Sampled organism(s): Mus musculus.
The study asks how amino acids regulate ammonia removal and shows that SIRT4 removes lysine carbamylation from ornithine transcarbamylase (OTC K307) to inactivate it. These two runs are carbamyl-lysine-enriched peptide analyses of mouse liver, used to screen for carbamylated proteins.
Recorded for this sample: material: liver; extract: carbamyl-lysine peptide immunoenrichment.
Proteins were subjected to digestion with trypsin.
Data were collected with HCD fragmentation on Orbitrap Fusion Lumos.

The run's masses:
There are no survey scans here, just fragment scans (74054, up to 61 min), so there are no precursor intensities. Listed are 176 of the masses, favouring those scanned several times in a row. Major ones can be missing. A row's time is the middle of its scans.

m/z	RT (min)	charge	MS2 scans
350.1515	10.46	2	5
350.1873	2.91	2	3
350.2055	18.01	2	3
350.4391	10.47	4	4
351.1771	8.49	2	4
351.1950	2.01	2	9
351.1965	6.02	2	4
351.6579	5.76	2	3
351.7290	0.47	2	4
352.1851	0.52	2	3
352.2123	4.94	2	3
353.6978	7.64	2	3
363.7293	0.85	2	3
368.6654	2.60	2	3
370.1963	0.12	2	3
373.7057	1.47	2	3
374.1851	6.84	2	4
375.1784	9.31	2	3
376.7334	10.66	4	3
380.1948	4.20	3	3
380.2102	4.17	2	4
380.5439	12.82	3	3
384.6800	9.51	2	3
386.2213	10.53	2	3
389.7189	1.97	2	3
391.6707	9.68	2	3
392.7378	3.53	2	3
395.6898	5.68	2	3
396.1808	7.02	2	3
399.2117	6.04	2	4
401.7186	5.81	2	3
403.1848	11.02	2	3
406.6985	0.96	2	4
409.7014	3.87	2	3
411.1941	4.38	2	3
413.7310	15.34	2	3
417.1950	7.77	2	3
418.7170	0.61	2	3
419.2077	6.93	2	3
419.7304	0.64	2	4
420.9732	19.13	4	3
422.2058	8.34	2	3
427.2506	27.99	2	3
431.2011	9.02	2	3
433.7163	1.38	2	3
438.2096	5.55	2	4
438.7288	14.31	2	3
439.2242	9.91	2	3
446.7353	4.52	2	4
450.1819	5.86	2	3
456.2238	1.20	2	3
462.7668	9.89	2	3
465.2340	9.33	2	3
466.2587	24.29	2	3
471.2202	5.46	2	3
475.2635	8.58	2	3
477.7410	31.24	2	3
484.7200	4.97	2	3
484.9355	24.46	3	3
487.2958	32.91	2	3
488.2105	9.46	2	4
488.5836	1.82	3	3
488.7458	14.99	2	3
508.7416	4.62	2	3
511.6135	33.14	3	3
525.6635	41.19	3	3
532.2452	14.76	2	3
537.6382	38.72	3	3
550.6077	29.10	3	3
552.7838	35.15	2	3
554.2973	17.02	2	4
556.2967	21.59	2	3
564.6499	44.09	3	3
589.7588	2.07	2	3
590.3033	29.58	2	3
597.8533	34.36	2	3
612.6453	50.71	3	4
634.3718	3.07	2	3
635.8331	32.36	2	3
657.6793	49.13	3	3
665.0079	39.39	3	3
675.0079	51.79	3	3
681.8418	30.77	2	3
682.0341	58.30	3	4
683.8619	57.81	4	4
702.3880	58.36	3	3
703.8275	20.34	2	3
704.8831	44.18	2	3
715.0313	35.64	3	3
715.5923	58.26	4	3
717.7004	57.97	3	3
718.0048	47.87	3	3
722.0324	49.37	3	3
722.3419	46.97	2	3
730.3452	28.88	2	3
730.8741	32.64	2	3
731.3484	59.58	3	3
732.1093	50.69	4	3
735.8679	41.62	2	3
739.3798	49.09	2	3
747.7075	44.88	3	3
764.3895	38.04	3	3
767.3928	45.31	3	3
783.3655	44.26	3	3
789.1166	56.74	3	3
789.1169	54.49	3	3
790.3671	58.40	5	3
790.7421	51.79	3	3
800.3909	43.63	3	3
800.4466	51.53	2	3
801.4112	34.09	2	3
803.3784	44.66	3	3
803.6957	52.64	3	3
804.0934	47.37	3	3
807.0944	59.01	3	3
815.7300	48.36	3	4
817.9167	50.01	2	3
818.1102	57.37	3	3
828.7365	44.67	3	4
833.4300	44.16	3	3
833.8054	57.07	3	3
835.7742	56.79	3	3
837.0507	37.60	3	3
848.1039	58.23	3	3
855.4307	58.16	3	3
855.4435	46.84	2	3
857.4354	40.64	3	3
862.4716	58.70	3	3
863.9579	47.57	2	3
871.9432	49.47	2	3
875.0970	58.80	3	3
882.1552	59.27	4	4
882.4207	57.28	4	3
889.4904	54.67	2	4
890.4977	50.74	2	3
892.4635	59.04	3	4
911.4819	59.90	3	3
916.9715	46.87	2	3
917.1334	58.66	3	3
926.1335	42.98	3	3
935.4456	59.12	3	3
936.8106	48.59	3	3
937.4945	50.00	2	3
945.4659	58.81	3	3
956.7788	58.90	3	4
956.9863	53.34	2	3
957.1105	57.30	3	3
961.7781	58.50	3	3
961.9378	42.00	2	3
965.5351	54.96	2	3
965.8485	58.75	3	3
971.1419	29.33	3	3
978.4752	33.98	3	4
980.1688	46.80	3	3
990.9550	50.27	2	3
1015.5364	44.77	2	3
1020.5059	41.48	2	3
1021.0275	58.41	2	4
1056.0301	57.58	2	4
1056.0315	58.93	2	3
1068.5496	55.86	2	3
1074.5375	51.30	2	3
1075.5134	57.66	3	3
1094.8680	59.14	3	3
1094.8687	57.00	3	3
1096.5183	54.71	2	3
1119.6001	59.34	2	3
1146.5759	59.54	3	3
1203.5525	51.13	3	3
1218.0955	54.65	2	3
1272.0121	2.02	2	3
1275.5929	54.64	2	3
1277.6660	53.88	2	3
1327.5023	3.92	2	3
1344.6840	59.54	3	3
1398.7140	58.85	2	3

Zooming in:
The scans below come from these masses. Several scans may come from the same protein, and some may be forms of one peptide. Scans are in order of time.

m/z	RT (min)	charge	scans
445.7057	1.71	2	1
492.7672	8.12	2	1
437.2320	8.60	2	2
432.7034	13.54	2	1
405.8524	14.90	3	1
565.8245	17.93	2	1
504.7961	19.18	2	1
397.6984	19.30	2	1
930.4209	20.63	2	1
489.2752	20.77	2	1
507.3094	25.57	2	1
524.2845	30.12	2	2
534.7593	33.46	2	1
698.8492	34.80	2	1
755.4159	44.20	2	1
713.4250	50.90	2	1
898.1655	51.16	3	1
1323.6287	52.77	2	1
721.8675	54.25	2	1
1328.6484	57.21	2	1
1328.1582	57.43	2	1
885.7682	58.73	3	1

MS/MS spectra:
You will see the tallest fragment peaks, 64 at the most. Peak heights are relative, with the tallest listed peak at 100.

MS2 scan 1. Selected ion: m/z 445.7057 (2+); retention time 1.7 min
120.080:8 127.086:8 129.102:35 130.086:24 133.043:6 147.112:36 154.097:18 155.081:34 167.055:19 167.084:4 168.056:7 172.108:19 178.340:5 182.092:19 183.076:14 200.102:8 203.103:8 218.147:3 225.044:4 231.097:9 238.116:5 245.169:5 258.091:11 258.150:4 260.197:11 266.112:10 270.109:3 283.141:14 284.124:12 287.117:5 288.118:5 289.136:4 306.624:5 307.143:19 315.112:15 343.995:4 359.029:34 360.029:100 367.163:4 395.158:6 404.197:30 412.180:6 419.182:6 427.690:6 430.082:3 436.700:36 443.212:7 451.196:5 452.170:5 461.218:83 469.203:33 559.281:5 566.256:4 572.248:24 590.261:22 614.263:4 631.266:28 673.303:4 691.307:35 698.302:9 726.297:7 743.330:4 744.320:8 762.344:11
Sequences that fit:
1) QATEGPC[Carbamidomethyl]K	0.99
Ions assigned: GP-28 internal 127.086, y1-18 129.102, y1-17 130.086, immonium C(cam) 133.043, y1 147.112, GP internal 155.081, a2 172.108, b2-18 182.092, b2-17 183.076, b2 200.102, TE-28 internal 203.103, TE internal 231.097, PC[Carbamidomethyl] internal 258.091, TEG-18 internal 270.109, b3-18 283.141, b3-17 284.124, y5-17^2 287.117, TEG internal 288.118, y2 307.143, GPC[Carbamidomethyl] internal 315.112, y3 404.197, b4-18 412.180, parent-18^2 436.700, y4 461.218, b5-18 469.203, b6-18 566.256, y5-18 572.248, y5 590.261, y6-18 673.303, y6 691.307, y7 762.344

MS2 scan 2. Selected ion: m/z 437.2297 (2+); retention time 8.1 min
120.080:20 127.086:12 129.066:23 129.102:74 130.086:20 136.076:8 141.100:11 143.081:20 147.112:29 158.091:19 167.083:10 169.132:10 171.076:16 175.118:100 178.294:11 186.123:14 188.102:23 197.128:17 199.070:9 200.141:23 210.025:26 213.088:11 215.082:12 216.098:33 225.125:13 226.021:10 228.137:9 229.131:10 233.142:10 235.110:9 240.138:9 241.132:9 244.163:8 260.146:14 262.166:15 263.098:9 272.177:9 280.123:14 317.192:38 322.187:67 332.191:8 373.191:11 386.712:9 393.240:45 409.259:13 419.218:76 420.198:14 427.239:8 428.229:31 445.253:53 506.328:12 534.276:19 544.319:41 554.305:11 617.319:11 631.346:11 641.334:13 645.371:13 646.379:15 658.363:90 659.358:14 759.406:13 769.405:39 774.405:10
Sequences that fit:
1) NTNVQAAR	0.99
Ions assigned: y1-17 158.091, y1 175.118, a2 188.102, b2-17 199.070, b2 216.098, y2-17 229.131, y3 317.192, y4-18 427.239, parent-18^2 428.229, y4 445.253, y5 544.319, y6-17 641.334, y6 658.363, y7 759.406

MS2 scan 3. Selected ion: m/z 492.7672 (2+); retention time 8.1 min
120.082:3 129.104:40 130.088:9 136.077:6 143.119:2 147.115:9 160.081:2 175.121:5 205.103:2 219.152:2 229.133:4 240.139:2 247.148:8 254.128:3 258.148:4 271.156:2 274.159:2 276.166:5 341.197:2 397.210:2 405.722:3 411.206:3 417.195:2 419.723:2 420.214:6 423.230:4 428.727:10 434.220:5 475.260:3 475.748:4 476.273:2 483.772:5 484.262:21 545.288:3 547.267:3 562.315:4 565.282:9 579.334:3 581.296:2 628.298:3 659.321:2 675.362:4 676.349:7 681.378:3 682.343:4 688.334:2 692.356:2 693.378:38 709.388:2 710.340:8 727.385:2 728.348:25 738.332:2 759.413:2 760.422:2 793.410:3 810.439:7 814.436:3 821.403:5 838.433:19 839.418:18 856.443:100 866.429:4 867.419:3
Sequences that fit:
1) KYNRFEK	0.99
Ions assigned: immonium F 120.082, y1-18 129.104, y1-17 130.088, immonium Y 136.077, y1 147.115, y2-18 258.148, NR internal 271.156, b2-18 274.159, b6-17^2 411.206, b6^2 419.723, y6-17^2 420.214, y3 423.230, y6^2 428.727, YNR internal 434.220, parent-18^2 483.772, parent-17^2 484.262, b4-17 545.288, NRFE internal 547.267, b4 562.315, y4 579.334, y5-18 675.362, y5-17 676.349, b5-17 692.356, y5 693.378, b5 709.388, a6 810.439, b6-17 821.403, b6 838.433, y6-17 839.418, y6 856.443

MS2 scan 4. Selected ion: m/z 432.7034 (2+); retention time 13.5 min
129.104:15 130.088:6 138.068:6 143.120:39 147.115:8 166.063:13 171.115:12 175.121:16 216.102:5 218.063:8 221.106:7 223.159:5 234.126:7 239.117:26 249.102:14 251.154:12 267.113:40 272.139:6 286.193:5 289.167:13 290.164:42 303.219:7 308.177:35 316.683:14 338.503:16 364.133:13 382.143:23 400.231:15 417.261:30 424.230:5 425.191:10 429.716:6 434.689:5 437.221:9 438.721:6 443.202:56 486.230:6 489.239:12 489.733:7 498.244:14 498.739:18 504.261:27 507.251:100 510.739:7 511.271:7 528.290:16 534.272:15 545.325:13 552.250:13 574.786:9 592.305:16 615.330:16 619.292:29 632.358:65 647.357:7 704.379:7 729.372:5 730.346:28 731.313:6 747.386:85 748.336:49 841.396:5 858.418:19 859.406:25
Sequences that fit:
1) C[Carbamidomethyl]GLGTSNR	0.90
Ions assigned: y1 175.121, b2 218.063, y2-17 272.139, y2 289.167, y5 534.272, y6 647.357, y7 704.379

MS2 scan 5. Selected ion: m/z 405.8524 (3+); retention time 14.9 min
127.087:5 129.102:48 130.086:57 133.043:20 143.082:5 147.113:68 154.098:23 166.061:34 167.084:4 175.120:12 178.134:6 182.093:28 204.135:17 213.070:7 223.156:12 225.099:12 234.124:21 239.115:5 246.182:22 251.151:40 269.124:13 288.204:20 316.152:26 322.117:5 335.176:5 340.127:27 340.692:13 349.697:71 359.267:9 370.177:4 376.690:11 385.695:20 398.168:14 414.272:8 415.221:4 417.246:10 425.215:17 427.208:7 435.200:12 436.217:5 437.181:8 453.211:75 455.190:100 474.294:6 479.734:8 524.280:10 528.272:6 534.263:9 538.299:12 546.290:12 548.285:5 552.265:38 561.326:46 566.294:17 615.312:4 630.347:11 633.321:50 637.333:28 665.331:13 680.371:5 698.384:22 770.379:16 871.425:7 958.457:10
Sequences that fit:
1) C[Carbamidomethyl]PSTHSEELR	0.99
Ions assigned: a1 133.043, y1 175.120, y2 288.204, y6-18^2 376.690, y6^2 385.695, y3 417.246, y7-18^2 427.208, y7^2 436.217, y8^2 479.734, y4-18 528.272, y4 546.290, y5-18 615.312, y5 633.321, y6 770.379, y7 871.425, y8 958.457
Further peaks fit a co-eluting peptide: IHSDIVK (2+, m/z 406.24): y1 147.113, y2 246.182, b2 251.151, y3 359.267, b4 453.211, y4 474.294, y5 561.326, b5 566.294, y6 698.384

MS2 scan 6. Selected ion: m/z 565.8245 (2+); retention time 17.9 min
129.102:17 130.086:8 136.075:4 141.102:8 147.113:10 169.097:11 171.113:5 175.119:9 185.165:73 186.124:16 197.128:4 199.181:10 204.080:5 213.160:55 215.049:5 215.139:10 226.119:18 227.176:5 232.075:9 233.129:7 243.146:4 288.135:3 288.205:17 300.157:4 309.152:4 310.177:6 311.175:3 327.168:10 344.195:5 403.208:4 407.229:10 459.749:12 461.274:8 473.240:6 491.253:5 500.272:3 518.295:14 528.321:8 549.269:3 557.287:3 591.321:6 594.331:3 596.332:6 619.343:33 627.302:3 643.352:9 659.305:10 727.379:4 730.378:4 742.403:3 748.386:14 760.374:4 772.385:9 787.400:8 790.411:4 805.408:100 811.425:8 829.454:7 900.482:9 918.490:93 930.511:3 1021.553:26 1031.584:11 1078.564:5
Sequences that fit:
1) VLLGETGK[Carbamidomethyl]EK	0.70
Ions assigned: y1-18 129.102, y1-17 130.086, y1 147.113, LG internal 171.113, a2 185.165, LL-28 internal 199.181, b2 213.160, LL internal 227.176, GK[Carbamidomethyl] internal 243.146, LGE internal 300.157, y5^2 310.177, TGK[Carbamidomethyl] internal 344.195, y7^2 403.208, y8^2 459.749, y3 461.274, ETGK[Carbamidomethyl] internal 473.240, y4 518.295, y5 619.343, y6-18 730.378, y6 748.386, y7-18 787.400, y7 805.408, y8-18 900.482, y8 918.490, y9 1031.584

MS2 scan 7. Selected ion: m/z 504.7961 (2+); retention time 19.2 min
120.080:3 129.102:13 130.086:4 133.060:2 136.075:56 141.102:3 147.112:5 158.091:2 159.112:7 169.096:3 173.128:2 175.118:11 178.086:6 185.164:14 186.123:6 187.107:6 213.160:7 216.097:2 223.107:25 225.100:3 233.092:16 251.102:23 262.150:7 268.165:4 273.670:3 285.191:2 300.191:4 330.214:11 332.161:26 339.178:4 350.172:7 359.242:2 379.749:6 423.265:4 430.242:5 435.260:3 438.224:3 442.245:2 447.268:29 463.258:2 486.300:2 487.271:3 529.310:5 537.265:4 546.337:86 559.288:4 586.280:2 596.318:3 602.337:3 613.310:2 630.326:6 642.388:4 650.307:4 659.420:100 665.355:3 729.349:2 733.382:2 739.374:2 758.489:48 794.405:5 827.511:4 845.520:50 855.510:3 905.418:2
Sequences that fit:
1) YSVIVK[Carbamidomethyl]SR	0.90
Ions assigned: immonium Y 136.075, y1-17 158.091, SV-28 internal 159.112, SV-18 internal 169.096, y1 175.118, VI-28 internal 185.164, SV internal 187.107, VI internal 213.160, a2 223.107, b2-18 233.092, b2 251.102, y2 262.150, y4^2 273.670, VK[Carbamidomethyl] internal 285.191, SVI internal 300.191, y5^2 330.214, b3-18 332.161, b3 350.172, y6^2 379.749, y7^2 423.265, y3-17 430.242, a4 435.260, y3 447.268, b4 463.258, y4-17 529.310, y4 546.337, y5-17 642.388, y5 659.420, y6 758.489, y7-18 827.511, y7 845.520

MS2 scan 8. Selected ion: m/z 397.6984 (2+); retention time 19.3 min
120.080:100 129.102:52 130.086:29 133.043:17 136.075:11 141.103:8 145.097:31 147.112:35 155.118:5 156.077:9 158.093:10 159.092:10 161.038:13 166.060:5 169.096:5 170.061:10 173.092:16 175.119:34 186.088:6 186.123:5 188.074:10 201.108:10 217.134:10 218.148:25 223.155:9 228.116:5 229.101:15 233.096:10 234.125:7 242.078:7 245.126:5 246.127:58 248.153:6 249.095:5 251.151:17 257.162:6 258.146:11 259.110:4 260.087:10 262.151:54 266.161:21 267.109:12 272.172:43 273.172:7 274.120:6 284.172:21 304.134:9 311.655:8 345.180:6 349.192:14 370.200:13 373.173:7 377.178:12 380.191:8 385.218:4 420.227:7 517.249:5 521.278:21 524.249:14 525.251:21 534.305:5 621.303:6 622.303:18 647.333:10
Sequences that fit:
1) C[Carbamidomethyl]ITAMAK	0.99
Ions assigned: y1-18 129.102, y1-17 130.086, a1 133.043, y1 147.112, y2 218.148, a2 246.127, b2 274.120, TAM internal 304.134, y3 349.192, y4 420.227, y5 521.278

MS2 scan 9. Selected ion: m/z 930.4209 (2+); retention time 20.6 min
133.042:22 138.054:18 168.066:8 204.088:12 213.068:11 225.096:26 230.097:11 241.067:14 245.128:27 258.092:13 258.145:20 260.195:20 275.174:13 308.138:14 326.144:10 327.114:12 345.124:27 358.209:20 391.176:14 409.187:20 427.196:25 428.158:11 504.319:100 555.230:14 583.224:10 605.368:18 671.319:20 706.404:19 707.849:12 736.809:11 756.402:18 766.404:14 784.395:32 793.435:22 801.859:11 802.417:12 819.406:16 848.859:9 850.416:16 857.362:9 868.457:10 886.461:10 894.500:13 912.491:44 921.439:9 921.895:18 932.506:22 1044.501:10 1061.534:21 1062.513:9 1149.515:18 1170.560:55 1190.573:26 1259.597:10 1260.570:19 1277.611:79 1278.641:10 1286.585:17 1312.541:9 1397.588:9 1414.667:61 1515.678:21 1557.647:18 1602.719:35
Compared with scan 5, this peptide measures about 644.29 Da heavier. Shifted by that mass: that scan's y1 to 819.406 (y6 here), y2 to 932.506 (y7 here), y3 to 1061.534 (y8 here), y4 to 1190.573 (y9 here), y5 to 1277.611 (y10 here).
Sequences that fit:
1) C[Carbamidomethyl]PSTHSEELRDC[Carbamidomethyl]IQK	0.99
Ions assigned: a1 133.042, a2 230.097, b2 258.092, y2-17 258.145, y2 275.174, STH internal 326.144, b3-18 327.114, b3 345.124, b4-18 428.158, a5 555.230, b5 583.224, y11^2 707.849, b12^2 736.809, y6 819.406, b14-17^2 848.859, y14^2 850.416, b14^2 857.362, parent-17^2 921.895, y7 932.506, y8-17 1044.501, y8 1061.534, y9 1190.573, y10-18 1259.597, y10-17 1260.570, y10 1277.611, b11 1312.541, y11 1414.667

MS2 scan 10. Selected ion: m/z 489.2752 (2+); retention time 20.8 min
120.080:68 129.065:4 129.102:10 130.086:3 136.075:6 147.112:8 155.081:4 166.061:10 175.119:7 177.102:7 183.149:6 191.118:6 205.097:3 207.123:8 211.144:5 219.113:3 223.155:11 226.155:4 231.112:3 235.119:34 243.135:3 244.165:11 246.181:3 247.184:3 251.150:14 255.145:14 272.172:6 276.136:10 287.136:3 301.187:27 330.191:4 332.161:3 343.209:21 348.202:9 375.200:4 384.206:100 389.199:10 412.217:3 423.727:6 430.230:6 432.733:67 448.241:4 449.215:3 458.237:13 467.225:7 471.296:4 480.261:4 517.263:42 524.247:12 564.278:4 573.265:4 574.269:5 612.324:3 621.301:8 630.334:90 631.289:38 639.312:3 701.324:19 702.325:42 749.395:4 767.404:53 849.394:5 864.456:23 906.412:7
Sequences that fit:
1) IPHLSEGPK	0.99
Ions assigned: y1-18 129.102, y1-17 130.086, y1 147.112, GP internal 155.081, a2 183.149, PH-28 internal 207.123, b2 211.144, HL-28 internal 223.155, y2-18 226.155, PH internal 235.119, y2 244.165, HL internal 251.150, y3 301.187, b3-18 330.191, b3 348.202, y7-18^2 375.200, y7^2 384.206, y4-18 412.217, y8-18^2 423.727, y4 430.230, y8^2 432.733, HLSE internal 467.225, parent-18^2 480.261, y5 517.263, PHLSE internal 564.278, PHLSEG internal 621.301, y7-18 749.395, y7 767.404, y8 864.456

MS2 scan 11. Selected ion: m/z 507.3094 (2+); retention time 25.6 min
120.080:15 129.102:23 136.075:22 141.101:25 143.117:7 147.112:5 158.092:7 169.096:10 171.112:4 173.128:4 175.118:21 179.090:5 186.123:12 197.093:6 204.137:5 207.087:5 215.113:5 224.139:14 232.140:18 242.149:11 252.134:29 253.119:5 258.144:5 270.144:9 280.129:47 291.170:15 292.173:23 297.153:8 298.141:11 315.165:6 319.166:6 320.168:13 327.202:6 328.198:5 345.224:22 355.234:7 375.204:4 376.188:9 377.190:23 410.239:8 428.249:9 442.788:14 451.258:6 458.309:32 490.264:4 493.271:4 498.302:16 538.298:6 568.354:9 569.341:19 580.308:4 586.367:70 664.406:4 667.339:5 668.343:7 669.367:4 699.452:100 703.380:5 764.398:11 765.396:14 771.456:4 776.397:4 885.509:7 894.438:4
Sequences that fit:
1) EK[Carbamidomethyl]IQLLGR	0.70
2) [Carbamidomethyl]-EKIQLLGR	0.05
Ions assigned (best match): LG-28 internal 143.117, y1-17 158.092, LG internal 171.112, y1 175.118, y2-17 215.113, y2 232.140, IQ internal 242.149, b4-17^2 270.144, b2-18 297.153, b2-17 298.141, b2 315.165, y3-17 328.198, y3 345.224, IQL internal 355.234, b3-18 410.239, b3 428.249, y7^2 442.788, y4 458.309, parent-18^2 498.302, b4-18 538.298, y5-17 569.341, y5 586.367, y6 699.452

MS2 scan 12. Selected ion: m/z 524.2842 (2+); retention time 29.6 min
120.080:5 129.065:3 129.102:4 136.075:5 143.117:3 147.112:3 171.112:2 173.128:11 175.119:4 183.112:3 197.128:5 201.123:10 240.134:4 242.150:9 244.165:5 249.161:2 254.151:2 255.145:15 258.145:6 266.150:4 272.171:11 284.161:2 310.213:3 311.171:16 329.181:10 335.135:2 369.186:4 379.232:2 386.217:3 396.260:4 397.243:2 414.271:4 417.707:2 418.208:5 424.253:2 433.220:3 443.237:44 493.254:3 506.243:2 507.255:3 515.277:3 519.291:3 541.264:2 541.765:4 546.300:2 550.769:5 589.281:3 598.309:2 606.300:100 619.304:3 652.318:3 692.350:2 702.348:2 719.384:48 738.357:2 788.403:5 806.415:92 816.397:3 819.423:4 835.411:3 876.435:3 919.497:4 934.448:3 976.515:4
Sequences that fit:
1) AGLSLYGNPR	0.99
Ions assigned: b2 129.065, immonium Y 136.075, GL-28 internal 143.117, GL internal 171.112, LS-28 internal 173.128, y1 175.119, LS-18 internal 183.112, LS internal 201.123, GLS-18 internal 240.134, b3 242.150, y2-17 255.145, GLS internal 258.145, y2 272.171, b4-18 311.171, b4 329.181, YGN internal 335.135, y3-17 369.186, y3 386.217, b5-18 424.253, y4 443.237, parent-18^2 515.277, y5 606.300, y6-17 702.348, y6 719.384, y7-18 788.403, y7 806.415, y8 919.497, y9 976.515

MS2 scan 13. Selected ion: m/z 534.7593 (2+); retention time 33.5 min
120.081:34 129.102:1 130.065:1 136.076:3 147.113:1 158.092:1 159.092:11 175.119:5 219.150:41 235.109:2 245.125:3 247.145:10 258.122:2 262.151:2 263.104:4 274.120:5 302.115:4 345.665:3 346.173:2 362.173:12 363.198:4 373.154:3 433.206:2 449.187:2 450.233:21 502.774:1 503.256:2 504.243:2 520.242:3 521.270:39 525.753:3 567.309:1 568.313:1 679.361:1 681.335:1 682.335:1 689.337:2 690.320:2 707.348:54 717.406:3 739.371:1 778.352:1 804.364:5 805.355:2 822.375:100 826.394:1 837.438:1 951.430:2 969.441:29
Sequences that fit:
1) VFDWASTSR	0.99
Ions assigned: immonium F 120.081, y1-17 158.092, immonium W 159.092, y1 175.119, a2 219.150, FD-28 internal 235.109, y2-17 245.125, b2 247.145, WA internal 258.122, y2 262.151, FD internal 263.104, DW-28 internal 274.120, DW internal 302.115, y6-17^2 345.665, y3-17 346.173, b3 362.173, y3 363.198, DWA internal 373.154, y4-17 433.206, y4 450.233, y5-18 503.256, y5-17 504.243, y5 521.270, parent-18^2 525.753, y6-18 689.337, y6-17 690.320, y6 707.348, y7-18 804.364, y7-17 805.355, y7 822.375, y8-18 951.430, y8 969.441

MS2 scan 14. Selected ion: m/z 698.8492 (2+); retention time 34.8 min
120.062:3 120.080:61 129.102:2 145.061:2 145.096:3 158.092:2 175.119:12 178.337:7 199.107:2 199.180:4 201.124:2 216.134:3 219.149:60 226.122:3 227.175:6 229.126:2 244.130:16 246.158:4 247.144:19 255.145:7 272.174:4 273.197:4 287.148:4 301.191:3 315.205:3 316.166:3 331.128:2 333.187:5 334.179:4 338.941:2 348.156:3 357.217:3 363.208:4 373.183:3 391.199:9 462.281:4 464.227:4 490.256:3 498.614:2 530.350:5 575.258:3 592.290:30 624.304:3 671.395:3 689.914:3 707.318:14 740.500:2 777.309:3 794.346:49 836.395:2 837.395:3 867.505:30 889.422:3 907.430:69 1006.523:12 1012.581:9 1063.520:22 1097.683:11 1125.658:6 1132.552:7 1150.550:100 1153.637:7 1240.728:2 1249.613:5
Sequences that fit:
1) FVSGVLSDQMSAR	0.99
Ions assigned: immonium F 120.080, SG internal 145.061, y1-17 158.092, y1 175.119, LS internal 201.124, a2 219.149, y2-17 229.126, VSG internal 244.130, y2 246.158, b2 247.144, b3-18 316.166, SDQ internal 331.128, y3 333.187, b3 334.179, b4-18 373.183, b4 391.199, y4 464.227, y5-17 575.258, y5 592.290, y6 707.318, y7-17 777.309, y7 794.346, y8-18 889.422, y8 907.430, y10 1063.520, y11-18 1132.552, y11 1150.550, y12 1249.613

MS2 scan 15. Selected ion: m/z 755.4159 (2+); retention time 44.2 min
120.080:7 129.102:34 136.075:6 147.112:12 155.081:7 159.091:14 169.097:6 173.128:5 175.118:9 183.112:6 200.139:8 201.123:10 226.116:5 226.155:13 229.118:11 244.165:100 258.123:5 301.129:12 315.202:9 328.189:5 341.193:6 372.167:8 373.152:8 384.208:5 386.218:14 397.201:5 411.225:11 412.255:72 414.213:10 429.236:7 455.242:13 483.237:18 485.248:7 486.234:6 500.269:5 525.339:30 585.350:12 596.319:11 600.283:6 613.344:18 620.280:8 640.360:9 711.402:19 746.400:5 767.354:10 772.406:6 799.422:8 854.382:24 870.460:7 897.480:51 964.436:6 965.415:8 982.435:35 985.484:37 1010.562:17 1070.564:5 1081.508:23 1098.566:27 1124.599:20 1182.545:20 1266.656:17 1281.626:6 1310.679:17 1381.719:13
Sequences that fit:
1) KAWNIWADIPAPK	0.99
Ions assigned: y1-18 129.102, y1 147.112, immonium W 159.091, PA internal 169.097, b2-17 183.112, b2 200.139, DI-28 internal 201.123, y2-18 226.155, DI internal 229.118, y2 244.165, AW internal 258.123, WN internal 301.129, y3 315.202, AWN internal 372.167, WAD internal 373.152, b3 386.218, y4 412.255, WNI internal 414.213, b4-17 483.237, AWNI internal 485.248, IWAD internal 486.234, y5 525.339, a5 585.350, b5-17 596.319, b5 613.344, y6 640.360, y7 711.402, parent-18^2 746.400, b6 799.422, b7 870.460, y8 897.480, b8 985.484, y9 1010.562, b9 1098.566, y10 1124.599, b11 1266.656, y11 1310.679, y12 1381.719

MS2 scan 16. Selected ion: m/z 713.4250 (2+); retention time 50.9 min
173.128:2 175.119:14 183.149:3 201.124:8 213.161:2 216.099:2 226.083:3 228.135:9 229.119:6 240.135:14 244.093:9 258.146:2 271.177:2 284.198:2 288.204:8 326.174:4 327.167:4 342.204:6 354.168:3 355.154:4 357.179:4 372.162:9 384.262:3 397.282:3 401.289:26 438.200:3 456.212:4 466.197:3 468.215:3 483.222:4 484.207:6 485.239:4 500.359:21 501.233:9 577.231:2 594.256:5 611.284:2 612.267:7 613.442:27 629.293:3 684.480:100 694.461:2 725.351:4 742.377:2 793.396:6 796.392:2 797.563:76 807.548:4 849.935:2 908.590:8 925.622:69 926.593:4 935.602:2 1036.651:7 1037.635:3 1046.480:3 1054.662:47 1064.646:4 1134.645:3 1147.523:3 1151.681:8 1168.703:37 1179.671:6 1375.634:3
Sequences that fit:
1) GSLNEQIALVLIR	0.99
Ions assigned: SL-28 internal 173.128, y1 175.119, SL internal 201.124, LV internal 213.161, NE-28 internal 216.099, NE-18 internal 226.083, LN internal 228.135, b3-18 240.135, NE internal 244.093, b3 258.146, y2-17 271.177, ALV internal 284.198, y2 288.204, LNE internal 357.179, y3-17 384.262, IALV internal 397.282, y3 401.289, b5-18 483.222, b5-17 484.207, LNEQ internal 485.239, y4 500.359, b5 501.233, b6-18 611.284, b6-17 612.267, y5 613.442, b6 629.293, y6 684.480, b7-17 725.351, b7 742.377, b8-17 796.392, y7 797.563, y8-17 908.590, y8 925.622, y9-18 1036.651, y9-17 1037.635, y9 1054.662, y10-17 1151.681, y10 1168.703
Further peaks fit a co-eluting peptide: DILVLPLDLTDTSSHEAATK (3+, m/z 713.71): b2 229.119, b3 342.204, y10 1046.480, y11 1147.523, y13 1375.634

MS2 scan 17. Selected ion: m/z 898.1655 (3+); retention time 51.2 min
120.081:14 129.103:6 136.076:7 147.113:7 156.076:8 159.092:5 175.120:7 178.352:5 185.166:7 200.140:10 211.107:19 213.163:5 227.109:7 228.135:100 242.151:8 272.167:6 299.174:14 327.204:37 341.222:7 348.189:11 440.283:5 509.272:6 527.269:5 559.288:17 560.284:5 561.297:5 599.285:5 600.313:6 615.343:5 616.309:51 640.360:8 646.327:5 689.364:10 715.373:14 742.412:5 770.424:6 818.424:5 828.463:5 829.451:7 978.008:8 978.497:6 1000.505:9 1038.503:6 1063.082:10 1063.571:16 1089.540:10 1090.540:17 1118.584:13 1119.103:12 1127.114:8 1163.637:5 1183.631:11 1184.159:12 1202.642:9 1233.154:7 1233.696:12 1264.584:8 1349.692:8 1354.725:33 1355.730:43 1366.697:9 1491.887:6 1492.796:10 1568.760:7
Sequences that fit:
1) VQVLQGLTFTLHPGTVTALVGPNGSGK isolated at M+1	0.50
Ions assigned: immonium F 120.081, y1-18 129.103, y1 147.113, VL-28 internal 185.166, a2 200.140, b2-17 211.107, VL internal 213.163, b2 228.135, LQ internal 242.151, LQG internal 299.174, b3 327.204, y4 348.189, b4 440.283, y6 559.288, y7-17 599.285, y7 616.309, y8 715.373, y9 828.463, b23-18^2 1163.637, y13-17 1183.631, y15 1354.725, y15 13C 1355.730

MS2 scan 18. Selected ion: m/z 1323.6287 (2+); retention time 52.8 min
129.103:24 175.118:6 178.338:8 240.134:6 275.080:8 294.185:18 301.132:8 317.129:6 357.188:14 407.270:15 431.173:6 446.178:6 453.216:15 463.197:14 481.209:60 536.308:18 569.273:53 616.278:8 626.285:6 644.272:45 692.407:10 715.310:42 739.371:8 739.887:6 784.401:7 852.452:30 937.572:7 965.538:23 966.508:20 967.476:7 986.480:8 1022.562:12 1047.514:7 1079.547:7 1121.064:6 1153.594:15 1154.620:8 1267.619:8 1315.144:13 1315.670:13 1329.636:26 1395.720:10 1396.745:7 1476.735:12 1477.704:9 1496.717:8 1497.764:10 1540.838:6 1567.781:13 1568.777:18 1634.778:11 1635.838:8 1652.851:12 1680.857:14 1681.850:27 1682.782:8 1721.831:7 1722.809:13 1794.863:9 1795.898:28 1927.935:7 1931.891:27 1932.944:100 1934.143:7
Sequences that fit:
1) [Acetyl]-AETHYAPLSSAFPFVTSYQTGSSR	0.90
Ions assigned: y1 175.118, a4 453.216, b4-18 463.197, b4 481.209, a5 616.278, b5 644.272, b6 715.310, y9 986.480, parent-17^2 1315.144, y12 1329.636, y13 1476.735, y15 1634.778, y16 1721.831

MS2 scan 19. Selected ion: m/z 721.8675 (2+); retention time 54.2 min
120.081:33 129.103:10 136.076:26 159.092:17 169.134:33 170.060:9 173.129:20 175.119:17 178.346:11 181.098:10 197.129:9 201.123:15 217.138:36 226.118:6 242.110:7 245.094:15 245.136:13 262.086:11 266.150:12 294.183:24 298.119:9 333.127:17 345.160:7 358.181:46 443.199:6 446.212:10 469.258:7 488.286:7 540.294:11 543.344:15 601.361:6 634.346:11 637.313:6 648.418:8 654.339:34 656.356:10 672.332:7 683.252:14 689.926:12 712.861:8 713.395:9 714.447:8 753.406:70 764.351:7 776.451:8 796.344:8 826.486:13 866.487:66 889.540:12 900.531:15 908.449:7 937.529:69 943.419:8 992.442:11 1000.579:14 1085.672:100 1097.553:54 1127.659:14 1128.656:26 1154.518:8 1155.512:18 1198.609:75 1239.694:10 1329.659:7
Sequences that fit:
1) LMTC[Carbamidomethyl]AIVNAFFR	0.99
Ions assigned: immonium F 120.081, y1 175.119, a2 217.138, b2 245.136, TC[Carbamidomethyl] internal 262.086, TC[Carbamidomethyl]A internal 333.127, C[Carbamidomethyl]AI internal 345.160, TC[Carbamidomethyl]AI internal 446.212, y3 469.258, y4 540.294, y5-17 637.313, y5 654.339, b6-18 672.332, parent-18^2 712.861, y6 753.406, y7 866.487, y8 937.529, y9 1097.553, y10 1198.609, y11 1329.659

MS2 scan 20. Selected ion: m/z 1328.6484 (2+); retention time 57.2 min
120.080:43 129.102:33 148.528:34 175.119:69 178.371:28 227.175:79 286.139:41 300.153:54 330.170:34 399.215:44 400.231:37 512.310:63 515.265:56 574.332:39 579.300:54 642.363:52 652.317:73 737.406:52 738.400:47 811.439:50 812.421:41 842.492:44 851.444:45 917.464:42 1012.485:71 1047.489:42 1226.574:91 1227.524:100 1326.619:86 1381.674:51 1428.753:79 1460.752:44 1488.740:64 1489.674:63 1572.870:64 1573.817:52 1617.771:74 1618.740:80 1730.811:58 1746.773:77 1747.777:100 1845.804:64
Sequences that fit: no reliable match

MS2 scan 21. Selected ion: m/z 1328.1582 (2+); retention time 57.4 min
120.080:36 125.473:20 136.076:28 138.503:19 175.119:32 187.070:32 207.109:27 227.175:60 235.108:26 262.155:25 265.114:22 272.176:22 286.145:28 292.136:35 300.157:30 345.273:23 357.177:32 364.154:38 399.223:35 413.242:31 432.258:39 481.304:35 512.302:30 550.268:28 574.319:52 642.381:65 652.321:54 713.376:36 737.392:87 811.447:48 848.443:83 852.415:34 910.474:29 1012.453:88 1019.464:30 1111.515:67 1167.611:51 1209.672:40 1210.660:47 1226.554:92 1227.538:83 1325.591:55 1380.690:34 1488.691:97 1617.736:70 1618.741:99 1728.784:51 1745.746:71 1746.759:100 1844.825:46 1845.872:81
Sequences that fit:
1) ILVEGIGEVQEYVDVC[Carbamidomethyl]DYAAGLSR	0.99
Ions assigned: immonium Y 136.076, y1 175.119, EG internal 187.070, b2 227.175, YA internal 235.108, y2 262.155, EGI internal 300.157, EVQ internal 357.177, LVEG internal 399.223, y4 432.258, b5 512.302, y7 737.392, b8 811.447, y8 852.415, y9 1012.453, y10 1111.515, b11 1167.611, y11 1226.554, y12 1325.591, y13 1488.691, y14 1617.736, y14 13C 1618.741, y15-17 1728.784, y15 1745.746, y15 13C 1746.759, y16 1844.825

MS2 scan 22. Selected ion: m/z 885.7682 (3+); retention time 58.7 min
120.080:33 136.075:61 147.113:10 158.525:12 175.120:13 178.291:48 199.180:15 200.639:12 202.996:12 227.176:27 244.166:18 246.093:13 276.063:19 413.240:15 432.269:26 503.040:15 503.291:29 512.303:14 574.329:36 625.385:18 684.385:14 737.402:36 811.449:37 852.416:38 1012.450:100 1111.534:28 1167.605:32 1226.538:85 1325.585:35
Same neutral mass as scan 21, in a different charge state. Recurring here: that scan's b11, y1, y7, y8, y9, y10, y11 and y12.
Sequences that fit:
1) ILVEGIGEVQEYVDVC[Carbamidomethyl]DYAAGLSR	0.99
Ions assigned: immonium Y 136.075, y1 175.120, a2 199.180, b2 227.176, C[Carbamidomethyl]D internal 276.063, y5 503.291, b5 512.303, y6 574.329, b6 625.385, y7 737.402, b8 811.449, y8 852.416, y9 1012.450, y10 1111.534, b11 1167.605, y11 1226.538, y12 1325.585

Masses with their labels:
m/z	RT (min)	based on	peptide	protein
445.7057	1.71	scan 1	QATEGPC[Carbamidomethyl]K	Acbd5
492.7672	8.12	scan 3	KYNRFEK	Rps11
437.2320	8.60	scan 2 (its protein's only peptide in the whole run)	NTNVQAAR	Cpt1b (rests on one peptide)
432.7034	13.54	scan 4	C[Carbamidomethyl]GLGTSNR	Pigr
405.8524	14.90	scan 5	C[Carbamidomethyl]PSTHSEELR	Gclm
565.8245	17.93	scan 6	VLLGETGK[Carbamidomethyl]EK (uncertain)	Rps11, if the peptide is right
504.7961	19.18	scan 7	YSVIVK[Carbamidomethyl]SR	Gclm
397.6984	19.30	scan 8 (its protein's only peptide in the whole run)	C[Carbamidomethyl]ITAMAK	Pxn (rests on one peptide)
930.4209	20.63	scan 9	C[Carbamidomethyl]PSTHSEELRDC[Carbamidomethyl]IQK	Gclm
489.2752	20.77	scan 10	IPHLSEGPK	Acbd5
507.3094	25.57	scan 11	EK[Carbamidomethyl]IQLLGR (uncertain)	Aldh7a1, if the peptide is right
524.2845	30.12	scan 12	AGLSLYGNPR	Slc37a4
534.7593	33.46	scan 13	VFDWASTSR	Atad3a
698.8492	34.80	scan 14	FVSGVLSDQMSAR	Slc37a4
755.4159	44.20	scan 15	KAWNIWADIPAPK	Aldh7a1
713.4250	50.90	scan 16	GSLNEQIALVLIR	Acbd5
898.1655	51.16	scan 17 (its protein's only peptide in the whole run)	VQVLQGLTFTLHPGTVTALVGPNGSGK isolated at M+1 (only a guess)	Tap1, if the peptide is right (rests on one peptide)
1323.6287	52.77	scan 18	[Acetyl]-AETHYAPLSSAFPFVTSYQTGSSR	Irgm1
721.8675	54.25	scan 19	LMTC[Carbamidomethyl]AIVNAFFR	Irgm1
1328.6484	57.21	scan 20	unknown	-
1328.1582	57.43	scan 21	ILVEGIGEVQEYVDVC[Carbamidomethyl]DYAAGLSR	Aldh7a1
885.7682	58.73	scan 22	ILVEGIGEVQEYVDVC[Carbamidomethyl]DYAAGLSR	Aldh7a1

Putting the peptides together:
- Scans 1, 10 and 16: 3 peptides of Acyl-CoA-binding domain-containing protein 5 (Acbd5, Q5XG73). These scans cover residues 80-87, 391-399 and 420-432 of its 508 residues.
- Scans 5, 7 and 9: 3 peptides of Glutamate--cysteine ligase regulatory subunit (Gclm, O09172). These scans cover residues 35-49 and 250-257 of its 274 residues.
- Scans 12 and 14: 2 peptides of Solute carrier family 37 (glucose-6-phosphate transporter), member 4 (Slc37a4, A0A1L1SUI3). These scans cover residues 65-77 and 291-300 of its 450 residues.
- Scans 15, 21 and 22: 2 peptides of Alpha-aminoadipic semialdehyde dehydrogenase (Aldh7a1, Q9DBF1). These scans cover residues 97-109 and 139-162 of its 539 residues. Scan 11 may belong here too.
- Scans 18 and 19: 2 peptides of Immunity-related GTPase family M protein 1 (Irgm1, Q60766). These scans cover residues 18-41 and 353-364 of its 409 residues.